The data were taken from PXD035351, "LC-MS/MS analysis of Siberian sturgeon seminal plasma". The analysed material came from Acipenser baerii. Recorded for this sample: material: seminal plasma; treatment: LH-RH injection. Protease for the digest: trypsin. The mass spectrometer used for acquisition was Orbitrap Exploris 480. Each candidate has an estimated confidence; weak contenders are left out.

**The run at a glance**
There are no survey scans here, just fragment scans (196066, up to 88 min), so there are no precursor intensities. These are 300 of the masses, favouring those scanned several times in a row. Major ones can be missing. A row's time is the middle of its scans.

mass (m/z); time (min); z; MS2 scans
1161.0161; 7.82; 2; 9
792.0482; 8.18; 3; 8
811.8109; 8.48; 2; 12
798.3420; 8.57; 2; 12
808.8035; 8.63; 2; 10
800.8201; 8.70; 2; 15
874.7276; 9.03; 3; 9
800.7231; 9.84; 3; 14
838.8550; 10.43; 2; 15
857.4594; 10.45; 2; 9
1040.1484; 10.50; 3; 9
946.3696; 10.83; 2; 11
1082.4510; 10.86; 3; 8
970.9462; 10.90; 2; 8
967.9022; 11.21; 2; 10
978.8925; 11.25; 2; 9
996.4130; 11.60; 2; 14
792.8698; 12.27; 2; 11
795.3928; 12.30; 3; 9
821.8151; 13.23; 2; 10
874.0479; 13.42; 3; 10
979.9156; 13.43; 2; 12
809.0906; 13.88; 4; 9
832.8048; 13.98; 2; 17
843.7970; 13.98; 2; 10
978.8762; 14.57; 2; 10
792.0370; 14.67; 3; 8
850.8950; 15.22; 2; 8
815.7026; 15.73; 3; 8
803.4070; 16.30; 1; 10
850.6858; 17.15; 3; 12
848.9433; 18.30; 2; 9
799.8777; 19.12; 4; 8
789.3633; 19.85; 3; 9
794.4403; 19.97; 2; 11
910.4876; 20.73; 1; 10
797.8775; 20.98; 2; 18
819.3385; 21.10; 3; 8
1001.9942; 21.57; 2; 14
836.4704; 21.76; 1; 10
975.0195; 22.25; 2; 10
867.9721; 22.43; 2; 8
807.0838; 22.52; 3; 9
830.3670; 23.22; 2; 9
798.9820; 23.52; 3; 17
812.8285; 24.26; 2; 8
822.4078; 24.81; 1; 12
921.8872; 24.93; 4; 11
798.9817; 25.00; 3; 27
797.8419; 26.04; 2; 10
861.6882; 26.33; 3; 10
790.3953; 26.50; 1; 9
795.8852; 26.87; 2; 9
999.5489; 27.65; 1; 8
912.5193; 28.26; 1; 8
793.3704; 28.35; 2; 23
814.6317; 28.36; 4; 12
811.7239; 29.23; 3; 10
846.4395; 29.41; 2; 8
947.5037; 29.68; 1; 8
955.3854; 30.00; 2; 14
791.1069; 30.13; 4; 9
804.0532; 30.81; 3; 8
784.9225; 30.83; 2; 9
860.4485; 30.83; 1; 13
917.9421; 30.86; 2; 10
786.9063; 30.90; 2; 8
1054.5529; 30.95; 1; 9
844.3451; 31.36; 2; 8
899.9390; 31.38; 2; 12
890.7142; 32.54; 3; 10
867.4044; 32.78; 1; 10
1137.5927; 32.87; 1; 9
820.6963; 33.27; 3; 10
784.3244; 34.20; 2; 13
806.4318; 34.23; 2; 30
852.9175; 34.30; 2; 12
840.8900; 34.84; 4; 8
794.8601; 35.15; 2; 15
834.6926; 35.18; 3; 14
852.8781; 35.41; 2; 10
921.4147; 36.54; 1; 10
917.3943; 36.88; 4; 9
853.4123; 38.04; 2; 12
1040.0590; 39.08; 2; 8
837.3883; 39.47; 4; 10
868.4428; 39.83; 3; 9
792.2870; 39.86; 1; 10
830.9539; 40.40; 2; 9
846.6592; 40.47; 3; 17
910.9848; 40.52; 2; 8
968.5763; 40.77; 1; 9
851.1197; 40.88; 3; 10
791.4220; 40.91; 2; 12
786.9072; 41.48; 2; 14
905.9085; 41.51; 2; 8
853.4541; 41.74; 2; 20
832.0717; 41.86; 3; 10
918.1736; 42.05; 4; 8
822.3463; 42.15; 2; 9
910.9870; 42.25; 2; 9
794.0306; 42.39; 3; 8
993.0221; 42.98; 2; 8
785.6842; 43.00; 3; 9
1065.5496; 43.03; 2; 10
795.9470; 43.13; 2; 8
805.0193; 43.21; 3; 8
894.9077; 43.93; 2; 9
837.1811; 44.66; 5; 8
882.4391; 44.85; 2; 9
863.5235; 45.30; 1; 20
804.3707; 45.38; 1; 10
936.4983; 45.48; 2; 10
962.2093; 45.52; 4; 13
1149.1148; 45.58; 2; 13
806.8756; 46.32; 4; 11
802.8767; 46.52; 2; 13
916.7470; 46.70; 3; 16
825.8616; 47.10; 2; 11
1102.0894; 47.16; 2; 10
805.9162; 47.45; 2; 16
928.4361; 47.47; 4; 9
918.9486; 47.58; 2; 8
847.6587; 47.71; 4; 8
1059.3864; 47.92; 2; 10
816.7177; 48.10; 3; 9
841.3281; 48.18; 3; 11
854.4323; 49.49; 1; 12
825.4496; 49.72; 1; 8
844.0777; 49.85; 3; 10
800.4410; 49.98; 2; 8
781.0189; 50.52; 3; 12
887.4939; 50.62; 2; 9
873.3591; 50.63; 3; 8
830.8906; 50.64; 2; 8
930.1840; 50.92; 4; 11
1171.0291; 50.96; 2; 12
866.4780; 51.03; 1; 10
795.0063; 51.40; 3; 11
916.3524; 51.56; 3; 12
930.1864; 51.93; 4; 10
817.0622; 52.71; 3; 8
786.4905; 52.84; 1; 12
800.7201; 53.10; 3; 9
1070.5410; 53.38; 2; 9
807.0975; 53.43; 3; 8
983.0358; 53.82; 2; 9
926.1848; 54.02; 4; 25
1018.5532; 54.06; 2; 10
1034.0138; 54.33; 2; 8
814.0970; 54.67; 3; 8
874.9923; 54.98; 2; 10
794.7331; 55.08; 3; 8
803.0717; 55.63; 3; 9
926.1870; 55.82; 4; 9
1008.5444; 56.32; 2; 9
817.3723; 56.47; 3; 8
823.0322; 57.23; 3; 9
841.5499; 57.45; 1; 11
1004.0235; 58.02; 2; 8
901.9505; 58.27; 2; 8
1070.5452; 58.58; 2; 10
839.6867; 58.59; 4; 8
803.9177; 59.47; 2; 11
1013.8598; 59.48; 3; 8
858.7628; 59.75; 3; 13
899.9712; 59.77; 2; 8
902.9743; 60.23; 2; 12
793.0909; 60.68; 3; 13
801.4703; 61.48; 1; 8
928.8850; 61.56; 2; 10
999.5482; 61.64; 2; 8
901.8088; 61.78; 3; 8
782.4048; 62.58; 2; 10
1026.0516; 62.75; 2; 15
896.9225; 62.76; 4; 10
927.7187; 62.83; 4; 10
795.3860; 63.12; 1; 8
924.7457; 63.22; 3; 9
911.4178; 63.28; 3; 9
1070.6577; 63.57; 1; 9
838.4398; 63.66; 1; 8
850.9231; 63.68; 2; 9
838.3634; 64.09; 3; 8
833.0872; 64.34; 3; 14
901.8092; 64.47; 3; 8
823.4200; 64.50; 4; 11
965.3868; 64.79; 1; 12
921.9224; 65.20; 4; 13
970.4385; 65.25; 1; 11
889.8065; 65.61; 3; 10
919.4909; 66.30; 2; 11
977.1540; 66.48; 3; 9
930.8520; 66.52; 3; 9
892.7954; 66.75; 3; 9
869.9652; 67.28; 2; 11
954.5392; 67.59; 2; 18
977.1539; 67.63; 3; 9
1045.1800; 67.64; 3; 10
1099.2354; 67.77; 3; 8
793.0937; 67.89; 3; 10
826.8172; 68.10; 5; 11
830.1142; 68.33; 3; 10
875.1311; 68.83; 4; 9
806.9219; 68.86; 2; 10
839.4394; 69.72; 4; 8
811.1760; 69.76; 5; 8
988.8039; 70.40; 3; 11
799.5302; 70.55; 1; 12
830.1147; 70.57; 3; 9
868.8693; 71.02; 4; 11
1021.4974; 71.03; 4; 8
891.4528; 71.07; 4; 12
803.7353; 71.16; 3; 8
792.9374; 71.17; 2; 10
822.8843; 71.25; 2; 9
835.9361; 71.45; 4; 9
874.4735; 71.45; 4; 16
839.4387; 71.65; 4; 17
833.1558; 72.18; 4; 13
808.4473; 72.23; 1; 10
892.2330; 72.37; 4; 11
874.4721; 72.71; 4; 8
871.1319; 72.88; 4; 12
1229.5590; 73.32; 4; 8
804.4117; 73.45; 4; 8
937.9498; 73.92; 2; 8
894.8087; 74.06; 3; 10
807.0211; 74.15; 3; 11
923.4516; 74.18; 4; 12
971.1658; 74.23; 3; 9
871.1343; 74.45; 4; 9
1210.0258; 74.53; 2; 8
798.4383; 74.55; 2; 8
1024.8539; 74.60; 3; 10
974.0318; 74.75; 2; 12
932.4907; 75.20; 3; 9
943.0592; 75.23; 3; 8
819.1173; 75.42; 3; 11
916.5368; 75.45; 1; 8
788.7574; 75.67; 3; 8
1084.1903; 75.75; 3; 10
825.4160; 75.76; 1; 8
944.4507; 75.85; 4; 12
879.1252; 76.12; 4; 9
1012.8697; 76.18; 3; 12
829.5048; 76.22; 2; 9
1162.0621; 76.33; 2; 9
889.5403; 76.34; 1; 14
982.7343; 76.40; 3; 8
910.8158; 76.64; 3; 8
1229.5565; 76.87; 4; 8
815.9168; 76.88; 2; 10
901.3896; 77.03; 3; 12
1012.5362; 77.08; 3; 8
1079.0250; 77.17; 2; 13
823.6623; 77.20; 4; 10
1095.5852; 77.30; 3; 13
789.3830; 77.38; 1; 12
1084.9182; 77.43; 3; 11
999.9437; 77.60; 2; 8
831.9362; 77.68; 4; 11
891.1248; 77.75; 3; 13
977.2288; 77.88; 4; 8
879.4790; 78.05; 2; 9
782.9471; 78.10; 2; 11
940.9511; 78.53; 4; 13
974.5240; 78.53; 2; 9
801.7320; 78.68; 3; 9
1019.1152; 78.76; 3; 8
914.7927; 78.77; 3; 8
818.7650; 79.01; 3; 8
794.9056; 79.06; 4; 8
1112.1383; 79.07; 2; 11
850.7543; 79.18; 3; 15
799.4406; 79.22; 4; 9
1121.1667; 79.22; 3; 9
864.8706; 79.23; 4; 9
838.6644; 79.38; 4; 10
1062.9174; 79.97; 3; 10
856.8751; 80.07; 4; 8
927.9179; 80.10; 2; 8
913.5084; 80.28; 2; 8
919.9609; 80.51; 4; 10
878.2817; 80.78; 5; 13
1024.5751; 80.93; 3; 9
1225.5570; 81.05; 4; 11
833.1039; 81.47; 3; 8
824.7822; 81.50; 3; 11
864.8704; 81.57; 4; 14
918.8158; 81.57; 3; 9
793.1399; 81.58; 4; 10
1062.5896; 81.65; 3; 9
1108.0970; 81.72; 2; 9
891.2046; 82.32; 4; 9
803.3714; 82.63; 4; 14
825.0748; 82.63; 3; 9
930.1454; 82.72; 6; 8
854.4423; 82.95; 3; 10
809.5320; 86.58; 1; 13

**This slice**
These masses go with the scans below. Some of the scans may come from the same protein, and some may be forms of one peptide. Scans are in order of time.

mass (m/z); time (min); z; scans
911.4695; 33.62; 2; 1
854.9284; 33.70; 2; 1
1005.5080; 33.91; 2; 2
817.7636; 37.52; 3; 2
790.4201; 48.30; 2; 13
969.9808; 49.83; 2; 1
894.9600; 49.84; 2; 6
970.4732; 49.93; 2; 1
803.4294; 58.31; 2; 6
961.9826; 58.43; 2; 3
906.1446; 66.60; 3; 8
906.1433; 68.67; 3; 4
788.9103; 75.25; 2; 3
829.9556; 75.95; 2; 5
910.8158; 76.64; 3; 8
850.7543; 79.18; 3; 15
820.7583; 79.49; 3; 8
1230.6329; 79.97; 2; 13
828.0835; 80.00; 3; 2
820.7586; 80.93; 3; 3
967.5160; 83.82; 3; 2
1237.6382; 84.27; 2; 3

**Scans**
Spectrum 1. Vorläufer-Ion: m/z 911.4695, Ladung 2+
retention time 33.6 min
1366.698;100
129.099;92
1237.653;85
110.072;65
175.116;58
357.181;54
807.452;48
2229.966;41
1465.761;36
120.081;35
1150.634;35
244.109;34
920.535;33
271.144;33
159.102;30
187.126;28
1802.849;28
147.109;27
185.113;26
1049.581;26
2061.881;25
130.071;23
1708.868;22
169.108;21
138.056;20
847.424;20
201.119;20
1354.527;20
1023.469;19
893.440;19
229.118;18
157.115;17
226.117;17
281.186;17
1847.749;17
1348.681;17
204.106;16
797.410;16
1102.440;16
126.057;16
Ranked matches: {"IDQVESTELGKQYGVR": 0.99}
Protein: Apolipoprotein A-I (EOD39_20374, A0A444UVN0, Acipenser ruthenus)
Interpreted peaks:
175.116: y1
229.118: b2
357.181: b3
797.410: y14++
807.452: y7
920.535: y8
1049.581: y9
1150.634: y10
1237.653: y11
1348.681: y12-H2O
1366.698: y12
1465.761: y13
1708.868: y15

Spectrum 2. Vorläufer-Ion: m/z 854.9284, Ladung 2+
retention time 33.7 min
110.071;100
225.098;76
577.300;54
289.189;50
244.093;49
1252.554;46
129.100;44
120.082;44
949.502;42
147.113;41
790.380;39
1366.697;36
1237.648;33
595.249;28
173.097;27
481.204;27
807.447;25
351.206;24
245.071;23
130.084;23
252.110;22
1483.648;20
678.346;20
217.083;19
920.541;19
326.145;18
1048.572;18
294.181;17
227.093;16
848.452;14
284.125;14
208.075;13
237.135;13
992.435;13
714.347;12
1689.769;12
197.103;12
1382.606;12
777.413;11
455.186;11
Against scan 1, the neutral mass is about 113.08 Da lighter. The peaks in common include scan 1's y7, y11 and y12. Shifted by that mass: scan 1's b3 to 244.093 (b2 here).
Ranked matches: {"DQVESTELGKQYGVR": 0.90}
Protein: Apolipoprotein A-I (EOD39_20374, A0A444UVN0, Acipenser ruthenus)
Interpreted peaks:
244.093: b2
807.447: y7
1237.648: y11
1366.697: y12

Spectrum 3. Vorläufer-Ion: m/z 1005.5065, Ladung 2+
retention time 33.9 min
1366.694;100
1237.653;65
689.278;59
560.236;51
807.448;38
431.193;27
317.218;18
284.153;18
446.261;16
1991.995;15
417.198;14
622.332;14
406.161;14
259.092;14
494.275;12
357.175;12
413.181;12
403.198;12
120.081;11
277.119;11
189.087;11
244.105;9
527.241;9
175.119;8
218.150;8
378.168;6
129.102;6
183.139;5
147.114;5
Against scan 1, the neutral mass is about 188.07 Da heavier. The peaks in common include scan 1's y1, y7, y11 and y12. Moved by the same mass: scan 1's b2 to 417.198 (b4 here).
Ranked matches: {"STIDQVESTELGKQYGVR": 0.90}
Protein: Apolipoprotein A-I (EOD39_20374, A0A444UVN0, Acipenser ruthenus)
Interpreted peaks:
175.119: y1
189.087: b2
357.175: int. IDQ
417.198: b4
494.275: y4
527.241: b5-H2O
622.332: y5
807.448: y7
1237.653: y11
1366.694: y12

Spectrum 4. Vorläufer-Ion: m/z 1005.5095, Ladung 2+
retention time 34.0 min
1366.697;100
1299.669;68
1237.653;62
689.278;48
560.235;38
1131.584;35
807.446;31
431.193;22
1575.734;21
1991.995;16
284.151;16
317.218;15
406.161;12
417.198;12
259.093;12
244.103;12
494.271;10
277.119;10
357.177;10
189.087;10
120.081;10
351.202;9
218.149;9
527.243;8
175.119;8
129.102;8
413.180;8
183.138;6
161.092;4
Same precursor as scan 3 and at about the same time. The peaks in common include that scan's b2, b4, y1, y4, y7, y11 and y12.
Ranked matches: {"STIDQVESTELGKQYGVR": 0.90}
Protein: Apolipoprotein A-I (EOD39_20374, A0A444UVN0, Acipenser ruthenus)
Interpreted peaks:
161.092: a2
175.119: y1
189.087: b2
357.177: int. IDQ
417.198: b4
494.271: y4
527.243: b5-H2O
807.446: y7
1237.653: y11
1366.697: y12

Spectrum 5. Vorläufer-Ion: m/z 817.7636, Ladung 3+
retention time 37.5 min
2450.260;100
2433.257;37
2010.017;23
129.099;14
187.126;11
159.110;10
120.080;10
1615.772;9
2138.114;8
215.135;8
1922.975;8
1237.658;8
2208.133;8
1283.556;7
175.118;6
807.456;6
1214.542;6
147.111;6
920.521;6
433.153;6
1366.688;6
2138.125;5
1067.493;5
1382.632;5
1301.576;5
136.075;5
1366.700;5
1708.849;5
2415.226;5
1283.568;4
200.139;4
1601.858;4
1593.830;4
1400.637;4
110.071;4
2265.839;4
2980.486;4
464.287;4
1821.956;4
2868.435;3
Relative to scan 4, this peptide measures about 441.26 Da heavier. The peaks in common include that scan's y1, y7, y11 and y12.
Ranked matches: {"ELAKSTIDQVESTELGKQYGVR": 0.99}
Protein: Apolipoprotein A-I (EOD39_20374, A0A444UVN0, Acipenser ruthenus)
Interpreted peaks:
136.075: Y immonium
175.118: y1
215.135: a2
807.456: y7
920.521: y8
1237.658: y11
1366.700: y12
1593.830: y14
1708.849: y15
1821.956: y16
1922.975: y17
2010.017: y18
2138.114: y19

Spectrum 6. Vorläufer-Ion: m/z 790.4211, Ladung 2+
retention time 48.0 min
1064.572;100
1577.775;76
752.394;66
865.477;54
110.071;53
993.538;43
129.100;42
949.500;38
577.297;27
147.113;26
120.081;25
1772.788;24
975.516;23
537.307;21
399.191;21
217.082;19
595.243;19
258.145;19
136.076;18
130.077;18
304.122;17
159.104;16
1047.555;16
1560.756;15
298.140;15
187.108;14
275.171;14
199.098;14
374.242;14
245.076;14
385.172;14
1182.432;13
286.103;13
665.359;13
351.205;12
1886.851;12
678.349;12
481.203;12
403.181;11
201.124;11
Ranked matches: {"VSESLAQLSQYVQK": 0.99}
Protein: Apolipoprotein A-I (EOD39_20374, A0A444UVN0, Acipenser ruthenus)
Interpreted peaks:
136.076: Y immonium
147.113: y1
187.108: b2
201.124: int. SL
217.082: int. SE
258.145: y2-NH3
275.171: y2
298.140: b3-H2O
374.242: y3
385.172: b4-H2O
403.181: b4
537.307: y4
665.359: y5
752.394: y6
865.477: y7
975.516: y8-H2O
993.538: y8
1047.555: y9-NH3
1064.572: y9

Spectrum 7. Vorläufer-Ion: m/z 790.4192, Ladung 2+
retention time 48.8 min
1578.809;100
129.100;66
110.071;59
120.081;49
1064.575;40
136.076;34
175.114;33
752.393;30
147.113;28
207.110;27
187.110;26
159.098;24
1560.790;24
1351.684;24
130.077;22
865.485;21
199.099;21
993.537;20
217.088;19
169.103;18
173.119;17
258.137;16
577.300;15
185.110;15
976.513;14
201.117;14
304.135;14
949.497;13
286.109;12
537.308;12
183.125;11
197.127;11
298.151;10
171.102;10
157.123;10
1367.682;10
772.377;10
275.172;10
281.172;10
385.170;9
Same precursor as scan 6. Recurring here: scan 6's b2, y1, y2, y4, y6, y7, y8 and y9.
Ranked matches: {"VSESLAQLSQYVQK": 0.99}
Protein: Apolipoprotein A-I (EOD39_20374, A0A444UVN0, Acipenser ruthenus)
Interpreted peaks:
136.076: Y immonium
147.113: y1
187.110: b2
275.172: y2
385.170: b4-H2O
537.308: y4
752.393: y6
865.485: y7
976.513: y8-NH3
993.537: y8
1064.575: y9

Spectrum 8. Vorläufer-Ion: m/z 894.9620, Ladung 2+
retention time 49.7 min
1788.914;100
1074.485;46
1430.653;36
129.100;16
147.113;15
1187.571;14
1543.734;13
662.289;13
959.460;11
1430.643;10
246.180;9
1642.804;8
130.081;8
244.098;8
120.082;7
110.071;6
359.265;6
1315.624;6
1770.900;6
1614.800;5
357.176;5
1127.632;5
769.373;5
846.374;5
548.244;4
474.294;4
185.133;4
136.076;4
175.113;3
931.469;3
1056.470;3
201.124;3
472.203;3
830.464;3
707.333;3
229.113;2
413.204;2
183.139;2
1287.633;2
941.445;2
Ranked matches: {"FRDENPSLDLQDLVK": 0.50, "FRDENPSLDIQDLVK": 0.50}
Mass alone cannot separate the I and L versions.
Protein: Calcium-binding tyrosine phosphorylation-regulated protein (EOD39_6428, A0A662YZD9, Acipenser ruthenus)
Interpreted peaks (top candidate):
120.082: F immonium
147.113: y1
201.124: int. SL
246.180: y2
357.176: int. DLQ
359.265: y3
413.204: int. PSLD
472.203: int. DLQD
474.294: y4
548.244: b4
662.289: b5
830.464: y7
846.374: b7
931.469: a8
941.445: b8-H2O
959.460: b8
1056.470: b9-H2O
1074.485: b9
1127.632: y10
1187.571: b10
1287.633: a11
1315.624: b11
1430.653: b12
1543.734: b13
1642.804: b14
1788.914: prec

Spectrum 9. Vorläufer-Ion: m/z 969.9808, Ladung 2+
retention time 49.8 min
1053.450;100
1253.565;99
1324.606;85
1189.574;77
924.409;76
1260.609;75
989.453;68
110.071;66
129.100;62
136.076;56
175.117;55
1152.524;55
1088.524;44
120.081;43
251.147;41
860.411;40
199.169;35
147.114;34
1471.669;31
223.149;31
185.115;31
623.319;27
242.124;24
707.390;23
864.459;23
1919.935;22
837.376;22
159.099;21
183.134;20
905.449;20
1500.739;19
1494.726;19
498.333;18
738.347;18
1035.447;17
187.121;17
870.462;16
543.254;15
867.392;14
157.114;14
Ranked matches: {"ILGPSFATVEGEDTSM[Oxidation]LR": 0.99}
Protein: Armadillo repeat-containing protein 4 (EOD39_13060, A0A662YPJ5, Acipenser ruthenus)
Interpreted peaks:
120.081: F immonium
175.117: y1
623.319: y5
738.347: y6
860.411: y8-CH4SO
867.392: y7
924.409: y8
989.453: y9-CH4SO
1035.447: y9-H2O
1053.450: y9
1088.524: y10-CH4SO
1152.524: y10
1189.574: y11-CH4SO
1253.565: y11
1260.609: y12-CH4SO
1324.606: y12
1471.669: y13

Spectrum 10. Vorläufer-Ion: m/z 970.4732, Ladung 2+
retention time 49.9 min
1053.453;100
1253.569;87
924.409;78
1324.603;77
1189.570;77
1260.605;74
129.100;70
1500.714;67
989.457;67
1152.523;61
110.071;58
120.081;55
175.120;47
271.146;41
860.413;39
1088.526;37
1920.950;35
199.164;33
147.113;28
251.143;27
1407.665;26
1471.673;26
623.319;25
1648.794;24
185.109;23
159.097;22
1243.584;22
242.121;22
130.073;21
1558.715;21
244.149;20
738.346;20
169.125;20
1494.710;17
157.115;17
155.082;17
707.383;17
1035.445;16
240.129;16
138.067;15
Ranked matches: {"ILGPSFATVEGEDTSM[Oxidation]LR via the M+1 peak": 0.99}
Protein: Armadillo repeat-containing protein 4 (EOD39_13060, A0A662YPJ5, Acipenser ruthenus)
Interpreted peaks:
120.081: F immonium
175.120: y1
623.319: y5
738.346: y6
860.413: y8-CH4SO
924.409: y8
989.457: y9-CH4SO
1035.445: y9-H2O
1053.453: y9
1088.526: y10-CH4SO
1152.523: y10
1189.570: y11-CH4SO
1253.569: y11
1260.605: y12-CH4SO
1324.603: y12
1471.673: y13
1494.710: y14-CH4SO
1558.715: y14

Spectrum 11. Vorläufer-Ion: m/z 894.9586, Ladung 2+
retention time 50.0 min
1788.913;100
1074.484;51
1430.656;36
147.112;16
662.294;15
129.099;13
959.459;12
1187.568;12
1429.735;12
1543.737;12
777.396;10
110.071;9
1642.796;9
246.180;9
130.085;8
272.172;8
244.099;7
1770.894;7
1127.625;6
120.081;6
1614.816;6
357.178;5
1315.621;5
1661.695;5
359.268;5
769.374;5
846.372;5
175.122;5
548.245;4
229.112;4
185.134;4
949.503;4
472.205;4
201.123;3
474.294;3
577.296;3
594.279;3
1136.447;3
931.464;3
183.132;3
Ranked matches: {"FRDENPSLDLQDLVK": 0.50, "FRDENPSLDIQDLVK": 0.50}
Mass alone cannot separate the I and L versions.
Protein: Calcium-binding tyrosine phosphorylation-regulated protein (EOD39_6428, A0A662YZD9, Acipenser ruthenus)
Interpreted peaks (top candidate):
120.081: F immonium
130.085: y1-NH3
147.112: y1
201.123: int. SL
246.180: y2
357.178: int. DLQ
359.268: y3
472.205: int. DLQD
474.294: y4
548.245: b4
594.279: b10++
662.294: b5
846.372: b7
931.464: a8
959.459: b8
1074.484: b9
1127.625: y10
1187.568: b10
1315.621: b11
1430.656: b12
1543.737: b13
1614.816: a14
1642.796: b14
1788.913: prec

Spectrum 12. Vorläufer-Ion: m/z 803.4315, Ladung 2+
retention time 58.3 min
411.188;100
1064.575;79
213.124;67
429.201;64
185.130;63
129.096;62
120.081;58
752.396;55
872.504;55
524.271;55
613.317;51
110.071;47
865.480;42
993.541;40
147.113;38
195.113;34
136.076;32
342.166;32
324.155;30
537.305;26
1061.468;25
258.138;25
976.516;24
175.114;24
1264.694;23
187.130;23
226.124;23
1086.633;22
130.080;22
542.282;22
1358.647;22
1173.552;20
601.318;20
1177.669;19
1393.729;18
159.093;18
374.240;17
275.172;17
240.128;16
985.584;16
Compared with scan 6, this peptide measures about 26.02 Da heavier. Recurring here: that scan's y1, y2, y3, y4, y6, y7, y8 and y9. Moved by the same mass: that scan's b2 to 213.124, b4 to 429.201.
Ranked matches: {"[Delta:H(2)C(2)]-VSESLAQLSQYVQK": 0.90}
Protein: Apolipoprotein A-I (EOD39_20374, A0A444UVN0, Acipenser ruthenus)
Interpreted peaks:
136.076: Y immonium
147.113: y1
185.130: a2
195.113: b2-H2O
213.124: b2
275.172: y2
324.155: b3-H2O
342.166: b3
374.240: y3
411.188: b4-H2O
429.201: b4
524.271: b5-H2O
537.305: y4
542.282: b5
613.317: b6
752.396: y6
865.480: y7
976.516: y8-NH3
993.541: y8
1064.575: y9
1177.669: y10
1264.694: y11
1393.729: y12

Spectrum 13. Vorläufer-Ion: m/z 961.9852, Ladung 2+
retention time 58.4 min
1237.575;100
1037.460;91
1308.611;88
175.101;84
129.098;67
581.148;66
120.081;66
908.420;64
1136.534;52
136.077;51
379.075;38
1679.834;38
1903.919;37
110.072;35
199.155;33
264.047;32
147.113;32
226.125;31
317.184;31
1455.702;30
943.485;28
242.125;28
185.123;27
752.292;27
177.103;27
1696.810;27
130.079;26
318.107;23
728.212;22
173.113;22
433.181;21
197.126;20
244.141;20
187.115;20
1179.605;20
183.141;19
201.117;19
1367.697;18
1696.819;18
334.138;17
Compared with scan 9, this peptide measures about 15.99 Da lighter. Shifted by that mass: that scan's y8 to 908.420, y9 to 1037.460, y10 to 1136.534, y11 to 1237.575, y12 to 1308.611.
Ranked matches: {"ILGPSFATVEGEDTSMLR": 0.90}
Protein: Armadillo repeat-containing protein 4 (EOD39_13060, A0A662YPJ5, Acipenser ruthenus)
Interpreted peaks:
120.081: F immonium
908.420: y8
1037.460: y9
1136.534: y10
1237.575: y11
1308.611: y12
1455.702: y13
1696.810: y16

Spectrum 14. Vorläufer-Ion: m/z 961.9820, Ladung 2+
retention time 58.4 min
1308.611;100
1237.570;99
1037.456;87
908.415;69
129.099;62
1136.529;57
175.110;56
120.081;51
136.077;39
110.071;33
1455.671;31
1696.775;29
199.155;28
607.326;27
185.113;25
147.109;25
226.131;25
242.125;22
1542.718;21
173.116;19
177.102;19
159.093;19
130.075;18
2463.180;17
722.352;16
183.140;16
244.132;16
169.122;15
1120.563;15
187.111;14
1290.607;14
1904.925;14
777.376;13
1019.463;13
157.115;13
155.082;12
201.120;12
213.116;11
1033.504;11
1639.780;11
Same precursor as scan 13 and at about the same time. The peaks in common include scan 13's y8, y9, y10, y11, y12, y13 and y16.
Ranked matches: {"ILGPSFATVEGEDTSMLR": 0.99}
Protein: Armadillo repeat-containing protein 4 (EOD39_13060, A0A662YPJ5, Acipenser ruthenus)
Interpreted peaks:
120.081: F immonium
155.082: int. GP
607.326: y5
722.352: y6
908.415: y8
1019.463: y9-H2O
1037.456: y9
1136.529: y10
1237.570: y11
1290.607: y12-H2O
1308.611: y12
1455.671: y13
1542.718: y14
1639.780: y15
1696.775: y16

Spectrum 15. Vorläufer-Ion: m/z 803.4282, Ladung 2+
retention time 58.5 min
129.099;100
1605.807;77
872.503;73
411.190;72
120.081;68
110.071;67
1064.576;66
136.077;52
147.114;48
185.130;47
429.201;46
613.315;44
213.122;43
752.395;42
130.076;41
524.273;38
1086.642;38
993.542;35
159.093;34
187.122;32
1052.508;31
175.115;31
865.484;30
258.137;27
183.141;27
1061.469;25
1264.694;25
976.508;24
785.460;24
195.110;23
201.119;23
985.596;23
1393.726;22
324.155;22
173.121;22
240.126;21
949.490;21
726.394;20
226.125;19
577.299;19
Same precursor as scan 12 and at about the same time. Shared peaks include that scan's b6, y1, y6, y7, y8, y9, y11 and y12.
Ranked matches: {"[Delta:H(2)C(2)]-VSESLAQLSQYVQK": 0.85}
Protein: Apolipoprotein A-I (EOD39_20374, A0A444UVN0, Acipenser ruthenus)
Interpreted peaks:
136.077: Y immonium
147.114: y1
185.130: a2
195.110: b2-H2O
213.122: b2
324.155: b3-H2O
411.190: b4-H2O
429.201: b4
524.273: b5-H2O
613.315: b6
752.395: y6
865.484: y7
976.508: y8-NH3
993.542: y8
1052.508: b10-NH3
1064.576: y9
1264.694: y11
1393.726: y12

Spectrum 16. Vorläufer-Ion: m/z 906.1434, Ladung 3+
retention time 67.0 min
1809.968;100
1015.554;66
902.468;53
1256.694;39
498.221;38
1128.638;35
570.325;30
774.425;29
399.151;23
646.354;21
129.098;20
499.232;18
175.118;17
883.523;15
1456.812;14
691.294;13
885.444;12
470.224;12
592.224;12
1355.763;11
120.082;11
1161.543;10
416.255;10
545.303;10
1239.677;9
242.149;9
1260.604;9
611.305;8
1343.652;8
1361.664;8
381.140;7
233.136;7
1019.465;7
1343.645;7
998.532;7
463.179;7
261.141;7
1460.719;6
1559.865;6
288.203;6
Ranked matches: {"GAKELAPYSDEVTVQILQQTEQLR": 0.99}
Protein: Apolipoprotein A-I (EOD39_20374, A0A444UVN0, Acipenser ruthenus)
Interpreted peaks:
175.118: y1
242.149: int. QI
288.203: y2
463.179: int. PYSD
545.303: y4
570.325: b6
592.224: int. PYSDE
646.354: y5
691.294: int. PYSDEV
885.444: y7-NH3
902.468: y7
998.532: y8-NH3
1015.554: y8
1128.638: y9
1161.543: b11
1239.677: y10-NH3
1256.694: y10
1260.604: b12
1343.645: b13-H2O
1355.763: y11
1361.664: b13
1456.812: y12
1460.719: b14

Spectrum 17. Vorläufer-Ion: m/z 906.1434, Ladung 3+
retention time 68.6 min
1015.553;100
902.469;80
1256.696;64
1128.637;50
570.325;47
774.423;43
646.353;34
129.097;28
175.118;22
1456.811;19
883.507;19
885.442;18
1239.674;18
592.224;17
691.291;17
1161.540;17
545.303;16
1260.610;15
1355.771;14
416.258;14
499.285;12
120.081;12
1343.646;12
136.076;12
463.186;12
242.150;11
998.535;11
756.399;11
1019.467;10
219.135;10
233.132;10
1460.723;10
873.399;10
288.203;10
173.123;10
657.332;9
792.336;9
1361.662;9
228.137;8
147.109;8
The same precursor as scan 16, but 2 min later. The peaks in common include scan 16's y4, y5, y7, y8, y9, y10, y11 and y12.
Ranked matches: {"GAKELAPYSDEVTVQILQQTEQLR": 0.99}
Protein: Apolipoprotein A-I (EOD39_20374, A0A444UVN0, Acipenser ruthenus)
Interpreted peaks:
120.081: b3-H2O++
136.076: Y immonium
175.118: y1
242.150: int. QI
288.203: y2
416.258: y3
463.186: int. PYSD
499.285: b5
545.303: y4
570.325: b6
592.224: int. PYSDE
646.353: y5
691.291: int. PYSDEV
756.399: y6-H2O
885.442: y7-NH3
902.469: y7
998.535: y8-NH3
1015.553: y8
1128.637: y9
1161.540: b11
1239.674: y10-NH3
1256.696: y10
1260.610: b12
1343.646: b13-H2O
1355.771: y11
1361.662: b13
1456.811: y12
1460.723: b14

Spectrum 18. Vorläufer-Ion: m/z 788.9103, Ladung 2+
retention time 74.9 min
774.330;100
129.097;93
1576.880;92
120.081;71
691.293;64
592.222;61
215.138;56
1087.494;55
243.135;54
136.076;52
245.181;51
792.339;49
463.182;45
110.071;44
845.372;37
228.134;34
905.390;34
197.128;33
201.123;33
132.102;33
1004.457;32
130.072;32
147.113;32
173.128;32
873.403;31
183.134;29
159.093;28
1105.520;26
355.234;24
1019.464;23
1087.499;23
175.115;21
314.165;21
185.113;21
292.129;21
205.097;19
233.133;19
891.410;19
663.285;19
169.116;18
Ranked matches: {"ELAPYSDEVTVQIL": 0.90}
Protein: Apolipoprotein A-I (EOD39_20374, A0A444UVN0, Acipenser ruthenus)
Interpreted peaks:
132.102: y1
136.076: Y immonium
215.138: a2
243.135: b2
355.234: y3-H2O
463.182: int. PYSD
592.222: int. PYSDE
691.293: int. PYSDEV
905.390: b8
1004.457: b9
1087.494: b10-H2O

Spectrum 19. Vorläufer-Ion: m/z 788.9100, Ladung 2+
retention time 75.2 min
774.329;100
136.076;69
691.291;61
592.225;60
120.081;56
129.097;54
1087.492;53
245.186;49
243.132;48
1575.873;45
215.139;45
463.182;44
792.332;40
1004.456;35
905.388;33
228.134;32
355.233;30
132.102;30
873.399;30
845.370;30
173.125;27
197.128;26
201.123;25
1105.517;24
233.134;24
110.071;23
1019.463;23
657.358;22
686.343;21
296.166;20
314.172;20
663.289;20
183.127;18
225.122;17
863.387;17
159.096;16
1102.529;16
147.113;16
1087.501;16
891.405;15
The same precursor as scan 18 and at about the same time. Recurring here: scan 18's b2, b8, b9 and y1.
Ranked matches: {"ELAPYSDEVTVQIL": 0.99}
Protein: Apolipoprotein A-I (EOD39_20374, A0A444UVN0, Acipenser ruthenus)
Interpreted peaks:
132.102: y1
136.076: Y immonium
215.139: a2
225.122: b2-H2O
243.132: b2
245.186: y2
314.172: b3
355.233: y3-H2O
463.182: int. PYSD
592.225: int. PYSDE
691.291: int. PYSDEV
905.388: b8
1004.456: b9
1087.492: b10-H2O

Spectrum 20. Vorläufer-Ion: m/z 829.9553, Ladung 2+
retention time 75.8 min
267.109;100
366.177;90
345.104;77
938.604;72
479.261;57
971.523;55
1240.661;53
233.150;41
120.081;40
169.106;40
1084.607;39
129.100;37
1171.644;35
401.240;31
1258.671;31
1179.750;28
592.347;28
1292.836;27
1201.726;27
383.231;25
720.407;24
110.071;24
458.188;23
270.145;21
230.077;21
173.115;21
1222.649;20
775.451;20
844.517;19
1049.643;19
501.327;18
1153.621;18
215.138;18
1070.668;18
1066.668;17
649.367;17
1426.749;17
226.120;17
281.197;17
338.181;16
Ranked matches: {"ISISSSLAPSPVMKNK": 0.75}
Protein: Septin-9 isoform X1 (Septin9, A0AAD8D574, Acipenser oxyrinchus), if the peptide is right
Interpreted peaks:
129.100: y1-H2O
383.231: b4-H2O
401.240: b4
971.523: y9
1084.607: y10
1153.621: y11-H2O
1171.644: y11
1240.661: y12-H2O
1258.671: y12

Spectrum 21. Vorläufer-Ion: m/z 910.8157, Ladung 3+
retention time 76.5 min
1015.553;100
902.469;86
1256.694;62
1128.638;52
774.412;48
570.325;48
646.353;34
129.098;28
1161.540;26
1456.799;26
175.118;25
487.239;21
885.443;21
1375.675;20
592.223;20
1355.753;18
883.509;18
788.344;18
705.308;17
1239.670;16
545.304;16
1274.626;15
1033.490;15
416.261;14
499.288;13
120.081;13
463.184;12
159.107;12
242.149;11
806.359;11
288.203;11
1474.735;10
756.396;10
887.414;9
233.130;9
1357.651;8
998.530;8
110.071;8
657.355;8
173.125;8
Ranked matches: not identified

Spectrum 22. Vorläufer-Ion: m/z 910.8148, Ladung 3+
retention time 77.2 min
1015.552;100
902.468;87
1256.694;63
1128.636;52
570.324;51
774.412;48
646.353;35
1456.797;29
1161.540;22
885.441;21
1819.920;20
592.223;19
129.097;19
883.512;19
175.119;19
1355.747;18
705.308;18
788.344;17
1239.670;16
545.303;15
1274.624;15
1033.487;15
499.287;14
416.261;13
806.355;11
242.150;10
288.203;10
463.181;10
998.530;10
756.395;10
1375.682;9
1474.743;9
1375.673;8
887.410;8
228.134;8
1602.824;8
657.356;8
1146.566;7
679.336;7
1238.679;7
Ranked matches: no confident match

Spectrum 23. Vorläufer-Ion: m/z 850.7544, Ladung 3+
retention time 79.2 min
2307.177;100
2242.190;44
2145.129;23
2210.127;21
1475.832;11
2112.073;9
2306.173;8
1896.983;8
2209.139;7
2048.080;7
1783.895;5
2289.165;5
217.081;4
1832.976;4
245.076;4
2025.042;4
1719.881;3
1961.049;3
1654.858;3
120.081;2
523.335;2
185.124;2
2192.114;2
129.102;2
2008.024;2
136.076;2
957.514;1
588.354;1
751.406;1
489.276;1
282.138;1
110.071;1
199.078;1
Ranked matches: {"DEPPSQLEDLRASLM[Oxidation]TYVSQVR": 0.90}
Protein: Apolipoprotein A-I (EOD39_20374, A0A444UVN0, Acipenser ruthenus)
Interpreted peaks:
136.076: Y immonium
217.081: a2
245.076: b2
489.276: y4
588.354: y5
751.406: y6
1475.832: y13-CH4SO
1654.858: y14
1783.895: y15
1832.976: y16-CH4SO
1896.983: y16
1961.049: y17-CH4SO
2008.024: y17-NH3
2025.042: y17
2048.080: y18-CH4SO
2112.073: y18
2145.129: y19-CH4SO
2192.114: y19-NH3
2209.139: y19
2242.190: y20-CH4SO
2289.165: y20-NH3
2306.173: y20

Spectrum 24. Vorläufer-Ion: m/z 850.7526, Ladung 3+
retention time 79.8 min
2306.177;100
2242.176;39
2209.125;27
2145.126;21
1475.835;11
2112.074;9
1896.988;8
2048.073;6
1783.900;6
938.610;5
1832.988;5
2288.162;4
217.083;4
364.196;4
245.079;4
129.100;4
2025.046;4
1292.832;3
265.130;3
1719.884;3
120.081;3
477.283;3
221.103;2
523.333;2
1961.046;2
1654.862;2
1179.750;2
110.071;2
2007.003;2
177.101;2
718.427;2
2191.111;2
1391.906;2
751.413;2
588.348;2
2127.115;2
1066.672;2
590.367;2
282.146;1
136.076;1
The same precursor as scan 23. Shared peaks include scan 23's y6, y14, y15, y16, y17, y18, y19 and y20.
Ranked matches: {"DEPPSQLEDLRASLM[Oxidation]TYVSQVR": 0.90}
Protein: Apolipoprotein A-I (EOD39_20374, A0A444UVN0, Acipenser ruthenus)
Interpreted peaks:
136.076: Y immonium
217.083: a2
245.079: b2
282.146: int. PPS
588.348: y5
751.413: y6
1475.835: y13-CH4SO
1654.862: y14
1783.900: y15
1832.988: y16-CH4SO
1896.988: y16
1961.046: y17-CH4SO
2025.046: y17
2048.073: y18-CH4SO
2112.074: y18
2145.126: y19-CH4SO
2191.111: y19-H2O
2209.125: y19
2242.176: y20-CH4SO
2288.162: y20-H2O
2306.177: y20

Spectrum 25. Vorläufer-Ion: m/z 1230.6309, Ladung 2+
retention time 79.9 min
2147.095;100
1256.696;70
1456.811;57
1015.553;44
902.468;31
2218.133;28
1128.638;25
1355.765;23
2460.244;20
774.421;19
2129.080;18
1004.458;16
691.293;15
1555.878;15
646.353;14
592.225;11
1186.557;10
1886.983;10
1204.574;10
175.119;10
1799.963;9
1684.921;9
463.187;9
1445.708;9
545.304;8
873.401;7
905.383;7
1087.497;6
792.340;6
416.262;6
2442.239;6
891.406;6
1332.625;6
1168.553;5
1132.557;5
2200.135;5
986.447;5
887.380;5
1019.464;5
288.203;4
Against scan 16, this peptide measures about 256.16 Da lighter. The peaks in common include that scan's y4, y5, y7, y8, y9, y10, y11 and y12. Shifted by that mass: that scan's b11 to 905.383 (b8 here), b12 to 1004.458 (b9 here), b14 to 1204.574 (b11 here).
Ranked matches: {"ELAPYSDEVTVQILQQTEQLR": 0.99}
Protein: Apolipoprotein A-I (EOD39_20374, A0A444UVN0, Acipenser ruthenus)
Interpreted peaks:
175.119: y1
288.203: y2
416.262: y3
545.304: y4
592.225: int. PYSDE
646.353: y5
691.293: int. PYSDEV
887.380: b8-H2O
902.468: y7
905.383: b8
986.447: b9-H2O
1004.458: b9
1015.553: y8
1087.497: b10-H2O
1128.638: y9
1186.557: b11-H2O
1204.574: b11
1256.696: y10
1332.625: b12
1355.765: y11
1445.708: b13
1456.811: y12
1555.878: y13
1684.921: y14
1799.963: y15
1886.983: y16
2129.080: y18-H2O
2147.095: y18
2200.135: y19-H2O
2218.133: y19

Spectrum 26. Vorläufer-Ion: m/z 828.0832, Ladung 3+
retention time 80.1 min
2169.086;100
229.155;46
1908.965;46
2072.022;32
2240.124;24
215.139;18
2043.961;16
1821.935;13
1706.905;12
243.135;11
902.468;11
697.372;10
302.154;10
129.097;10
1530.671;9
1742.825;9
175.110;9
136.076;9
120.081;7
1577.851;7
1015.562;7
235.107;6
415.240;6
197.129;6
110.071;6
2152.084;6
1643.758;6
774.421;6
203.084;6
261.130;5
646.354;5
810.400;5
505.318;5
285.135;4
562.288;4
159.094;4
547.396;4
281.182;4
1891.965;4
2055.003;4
Compared with scan 25, the neutral mass is about 21.98 Da heavier. Shared peaks include scan 25's y5, y7 and y8. Moved by the same mass: that scan's y14 to 1706.905, y15 to 1821.935, y16 to 1908.965, y18 to 2169.086, y19 to 2240.124.
Ranked matches: {"ELAPYSDEVTVQILQQTEQLR + a sodium ion in place of a proton (+21.982 Da) (site open)": 0.90}
Protein: Apolipoprotein A-I (EOD39_20374, A0A444UVN0, Acipenser ruthenus)
Interpreted peaks:
136.076: Y immonium
215.139: a2
243.135: b2
646.354: y5
774.421: y6
902.468: y7
1015.562: y8
1706.905: y14
1821.935: y15
1908.965: y16
2055.003: y17-NH3
2072.022: y17
2169.086: y18
2240.124: y19

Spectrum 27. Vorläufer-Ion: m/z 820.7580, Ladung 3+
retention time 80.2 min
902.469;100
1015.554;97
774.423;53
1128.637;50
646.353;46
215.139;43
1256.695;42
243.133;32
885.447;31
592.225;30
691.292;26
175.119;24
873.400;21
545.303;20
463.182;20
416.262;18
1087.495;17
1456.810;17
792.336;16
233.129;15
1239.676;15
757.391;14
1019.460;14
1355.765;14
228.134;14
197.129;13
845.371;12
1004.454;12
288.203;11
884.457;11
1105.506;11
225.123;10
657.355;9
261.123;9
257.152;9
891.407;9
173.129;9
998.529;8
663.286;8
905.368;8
The same neutral mass as scan 25, at another charge and at about the same time. Recurring here: scan 25's y4, y5, y7, y8, y9, y10, y11 and y12.
Ranked matches: {"ELAPYSDEVTVQILQQTEQLR": 0.99}
Protein: Apolipoprotein A-I (EOD39_20374, A0A444UVN0, Acipenser ruthenus)
Interpreted peaks:
175.119: y1
215.139: a2
225.123: b2-H2O
228.134: int. VQ
233.129: int. PY-CO
243.133: b2
261.123: int. PY
288.203: y2
416.262: y3
463.182: int. PYSD
545.303: y4
592.225: int. PYSDE
646.353: y5
691.292: int. PYSDEV
757.391: y6-NH3
884.457: y7-H2O
885.447: y7-NH3
902.469: y7
998.529: y8-NH3
1004.454: b9
1015.554: y8
1087.495: b10-H2O
1105.506: b10
1128.637: y9
1239.676: y10-NH3
1256.695: y10
1355.765: y11
1456.810: y12

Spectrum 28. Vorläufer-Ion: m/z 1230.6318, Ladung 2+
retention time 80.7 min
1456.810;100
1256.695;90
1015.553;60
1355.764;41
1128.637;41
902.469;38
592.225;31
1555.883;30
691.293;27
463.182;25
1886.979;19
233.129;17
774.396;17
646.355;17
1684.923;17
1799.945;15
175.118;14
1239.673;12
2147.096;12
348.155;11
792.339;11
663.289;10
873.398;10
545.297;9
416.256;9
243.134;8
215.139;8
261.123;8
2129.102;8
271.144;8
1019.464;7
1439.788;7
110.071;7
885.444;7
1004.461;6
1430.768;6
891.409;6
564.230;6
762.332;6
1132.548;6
The same precursor as scan 25. The peaks in common include scan 25's y10, y11, y12, y13, y14, y15, y16 and y18.
Ranked matches: {"ELAPYSDEVTVQILQQTEQLR": 0.99}
Protein: Apolipoprotein A-I (EOD39_20374, A0A444UVN0, Acipenser ruthenus)
Interpreted peaks:
175.118: y1
215.139: a2
233.129: int. PY-CO
243.134: b2
261.123: int. PY
348.155: int. PYS
416.256: y3
463.182: int. PYSD
592.225: int. PYSDE
646.355: y5
691.293: int. PYSDEV
885.444: y7-NH3
902.469: y7
1004.461: b9
1015.553: y8
1128.637: y9
1239.673: y10-NH3
1256.695: y10
1355.764: y11
1439.788: y12-NH3
1456.810: y12
1555.883: y13
1684.923: y14
1799.945: y15
1886.979: y16
2129.102: y18-H2O
2147.096: y18

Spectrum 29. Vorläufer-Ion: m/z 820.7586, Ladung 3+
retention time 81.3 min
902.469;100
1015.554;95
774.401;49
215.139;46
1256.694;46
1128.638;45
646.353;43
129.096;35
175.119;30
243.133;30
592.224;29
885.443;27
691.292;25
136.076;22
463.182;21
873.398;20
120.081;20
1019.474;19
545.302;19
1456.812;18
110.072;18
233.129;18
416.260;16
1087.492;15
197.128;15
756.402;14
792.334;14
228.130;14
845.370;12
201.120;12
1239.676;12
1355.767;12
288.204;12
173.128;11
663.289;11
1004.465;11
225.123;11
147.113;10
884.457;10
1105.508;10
The same precursor as scan 27. Shared peaks include that scan's y4, y5, y7, y8, y9, y10, y11 and y12.
Ranked matches: {"ELAPYSDEVTVQILQQTEQLR": 0.99}
Protein: Apolipoprotein A-I (EOD39_20374, A0A444UVN0, Acipenser ruthenus)
Interpreted peaks:
136.076: Y immonium
175.119: y1
215.139: a2
225.123: b2-H2O
243.133: b2
288.204: y2
416.260: y3
463.182: int. PYSD
545.302: y4
592.224: int. PYSDE
646.353: y5
691.292: int. PYSDEV
756.402: y6-H2O
774.401: y6
884.457: y7-H2O
885.443: y7-NH3
902.469: y7
1004.465: b9
1015.554: y8
1087.492: b10-H2O
1105.508: b10
1128.638: y9
1239.676: y10-NH3
1256.694: y10
1355.767: y11
1456.812: y12

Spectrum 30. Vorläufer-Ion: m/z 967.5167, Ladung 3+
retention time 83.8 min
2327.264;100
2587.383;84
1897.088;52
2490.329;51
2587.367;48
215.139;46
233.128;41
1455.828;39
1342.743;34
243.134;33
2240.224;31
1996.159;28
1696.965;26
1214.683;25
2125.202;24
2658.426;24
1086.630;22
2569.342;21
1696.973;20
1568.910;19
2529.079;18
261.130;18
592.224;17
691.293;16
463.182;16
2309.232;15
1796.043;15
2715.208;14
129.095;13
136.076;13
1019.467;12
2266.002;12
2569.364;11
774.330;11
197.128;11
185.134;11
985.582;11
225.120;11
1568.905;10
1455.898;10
Relative to scan 29, the neutral mass is about 440.27 Da heavier. The peaks in common include scan 29's b2. Shifted by that mass: scan 29's y4 to 985.582 (y8 here), y5 to 1086.630 (y9 here), y6 to 1214.683 (y10 here), y7 to 1342.743 (y11 here), y8 to 1455.828 (y12 here).
Ranked matches: {"ELAPYSDEVTVQILQQTEQLRAQLK": 0.99}
Protein: Apolipoprotein A-I (EOD39_20374, A0A444UVN0, Acipenser ruthenus)
Interpreted peaks:
136.076: Y immonium
215.139: a2
225.120: b2-H2O
243.134: b2
463.182: int. PYSD
592.224: int. PYSDE
691.293: int. PYSDEV
985.582: y8
1086.630: y9
1214.683: y10
1342.743: y11
1455.828: y12
1568.910: y13
1696.973: y14
1796.043: y15
1897.088: y16
1996.159: y17
2125.202: y18
2240.224: y19
2309.232: y20-H2O
2327.264: y20
2490.329: y21
2569.364: y22-H2O
2587.367: y22
2658.426: y23

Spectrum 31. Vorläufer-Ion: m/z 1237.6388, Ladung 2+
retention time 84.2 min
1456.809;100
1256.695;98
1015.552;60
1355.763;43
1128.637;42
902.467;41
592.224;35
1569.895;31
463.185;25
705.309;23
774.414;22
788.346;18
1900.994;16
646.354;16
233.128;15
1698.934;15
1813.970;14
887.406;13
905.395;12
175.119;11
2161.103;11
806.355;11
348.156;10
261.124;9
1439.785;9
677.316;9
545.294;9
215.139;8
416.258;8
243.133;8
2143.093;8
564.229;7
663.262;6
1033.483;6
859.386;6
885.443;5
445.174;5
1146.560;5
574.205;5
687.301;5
Ranked matches: none found

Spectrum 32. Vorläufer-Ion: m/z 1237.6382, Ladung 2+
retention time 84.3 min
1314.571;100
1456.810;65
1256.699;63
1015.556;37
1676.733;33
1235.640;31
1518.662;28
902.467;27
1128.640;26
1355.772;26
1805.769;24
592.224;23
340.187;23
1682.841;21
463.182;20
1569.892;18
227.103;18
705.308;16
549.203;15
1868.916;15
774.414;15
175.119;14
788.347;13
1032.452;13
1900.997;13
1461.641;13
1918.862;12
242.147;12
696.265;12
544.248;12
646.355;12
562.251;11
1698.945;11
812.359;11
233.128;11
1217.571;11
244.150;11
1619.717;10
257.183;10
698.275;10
Relative to scan 29, this peptide measures about 14.01 Da heavier. Recurring here: scan 29's y5, y6, y7, y8, y9, y10, y11 and y12.
Ranked matches: {"ELAPYSDE[Methyl]VTVQILQQTEQLR": 0.60, "ELAPYSD[Methyl]EVTVQILQQTEQLR": 0.05}
Positional isomers that this scan does not fully resolve.
Protein: Apolipoprotein A-I (EOD39_20374, A0A444UVN0, Acipenser ruthenus), if the peptide is right
Interpreted peaks (top candidate):
175.119: y1
463.182: int. PYSD
646.355: y5
705.308: int. PYSDE[Methyl]V
774.414: y6
902.467: y7
1015.556: y8
1128.640: y9
1256.699: y10
1355.772: y11
1456.810: y12
1698.945: y14
1900.997: y16

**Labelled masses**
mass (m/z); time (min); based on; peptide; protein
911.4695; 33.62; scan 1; IDQVESTELGKQYGVR; Apolipoprotein A-I (A0A444UVN0)
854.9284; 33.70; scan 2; DQVESTELGKQYGVR; Apolipoprotein A-I (A0A444UVN0)
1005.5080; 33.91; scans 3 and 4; STIDQVESTELGKQYGVR; Apolipoprotein A-I (A0A444UVN0)
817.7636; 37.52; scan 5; ELAKSTIDQVESTELGKQYGVR; Apolipoprotein A-I (A0A444UVN0)
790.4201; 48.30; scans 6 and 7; VSESLAQLSQYVQK; Apolipoprotein A-I (A0A444UVN0)
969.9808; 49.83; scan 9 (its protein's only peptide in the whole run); ILGPSFATVEGEDTSM[Oxidation]LR; Armadillo repeat-containing protein 4 (A0A662YPJ5) (rests on one peptide)
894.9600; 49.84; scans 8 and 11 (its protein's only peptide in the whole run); FRDENPSLDLQDLVK (I or L uncertain); Calcium-binding tyrosine phosphorylation-regulated protein (A0A662YZD9) (rests on one peptide)
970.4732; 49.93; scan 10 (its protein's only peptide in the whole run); ILGPSFATVEGEDTSM[Oxidation]LR via the M+1 peak; Armadillo repeat-containing protein 4 (A0A662YPJ5) (rests on one peptide)
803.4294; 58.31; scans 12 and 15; [Delta:H(2)C(2)]-VSESLAQLSQYVQK; Apolipoprotein A-I (A0A444UVN0)
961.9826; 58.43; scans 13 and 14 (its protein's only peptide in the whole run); ILGPSFATVEGEDTSMLR; Armadillo repeat-containing protein 4 (A0A662YPJ5) (rests on one peptide)
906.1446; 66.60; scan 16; GAKELAPYSDEVTVQILQQTEQLR; Apolipoprotein A-I (A0A444UVN0)
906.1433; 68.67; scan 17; GAKELAPYSDEVTVQILQQTEQLR; Apolipoprotein A-I (A0A444UVN0)
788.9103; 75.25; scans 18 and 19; ELAPYSDEVTVQIL; Apolipoprotein A-I (A0A444UVN0)
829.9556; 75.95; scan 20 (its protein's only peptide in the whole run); ISISSSLAPSPVMKNK (uncertain); Septin9, if the peptide is right (rests on one peptide)
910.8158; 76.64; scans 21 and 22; unlabelled; -
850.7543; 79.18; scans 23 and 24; DEPPSQLEDLRASLM[Oxidation]TYVSQVR; Apolipoprotein A-I (A0A444UVN0)
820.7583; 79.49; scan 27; ELAPYSDEVTVQILQQTEQLR; Apolipoprotein A-I (A0A444UVN0)
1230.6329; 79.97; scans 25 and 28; ELAPYSDEVTVQILQQTEQLR; Apolipoprotein A-I (A0A444UVN0)
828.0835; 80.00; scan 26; ELAPYSDEVTVQILQQTEQLR + a sodium ion in place of a proton (+21.982 Da) (site open); Apolipoprotein A-I (A0A444UVN0)
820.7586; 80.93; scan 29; ELAPYSDEVTVQILQQTEQLR; Apolipoprotein A-I (A0A444UVN0)
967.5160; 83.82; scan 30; ELAPYSDEVTVQILQQTEQLRAQLK; Apolipoprotein A-I (A0A444UVN0)
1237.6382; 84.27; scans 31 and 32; ELAPYSDE[Methyl]VTVQILQQTEQLR (uncertain); Apolipoprotein A-I (A0A444UVN0), if the peptide is right

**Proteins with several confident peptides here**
- Scans 1, 2, 3, 4, 5, 6, 7, 12, 15, 16, 17, 18, 19, 23, 24, 25, 26, 27, 28, 29 and 30: 10 peptides of Apolipoprotein A-I (EOD39_20374, A0A444UVN0, Acipenser ruthenus). These scans cover residues 45-130 of its 285 residues. Scan 32 may belong here too.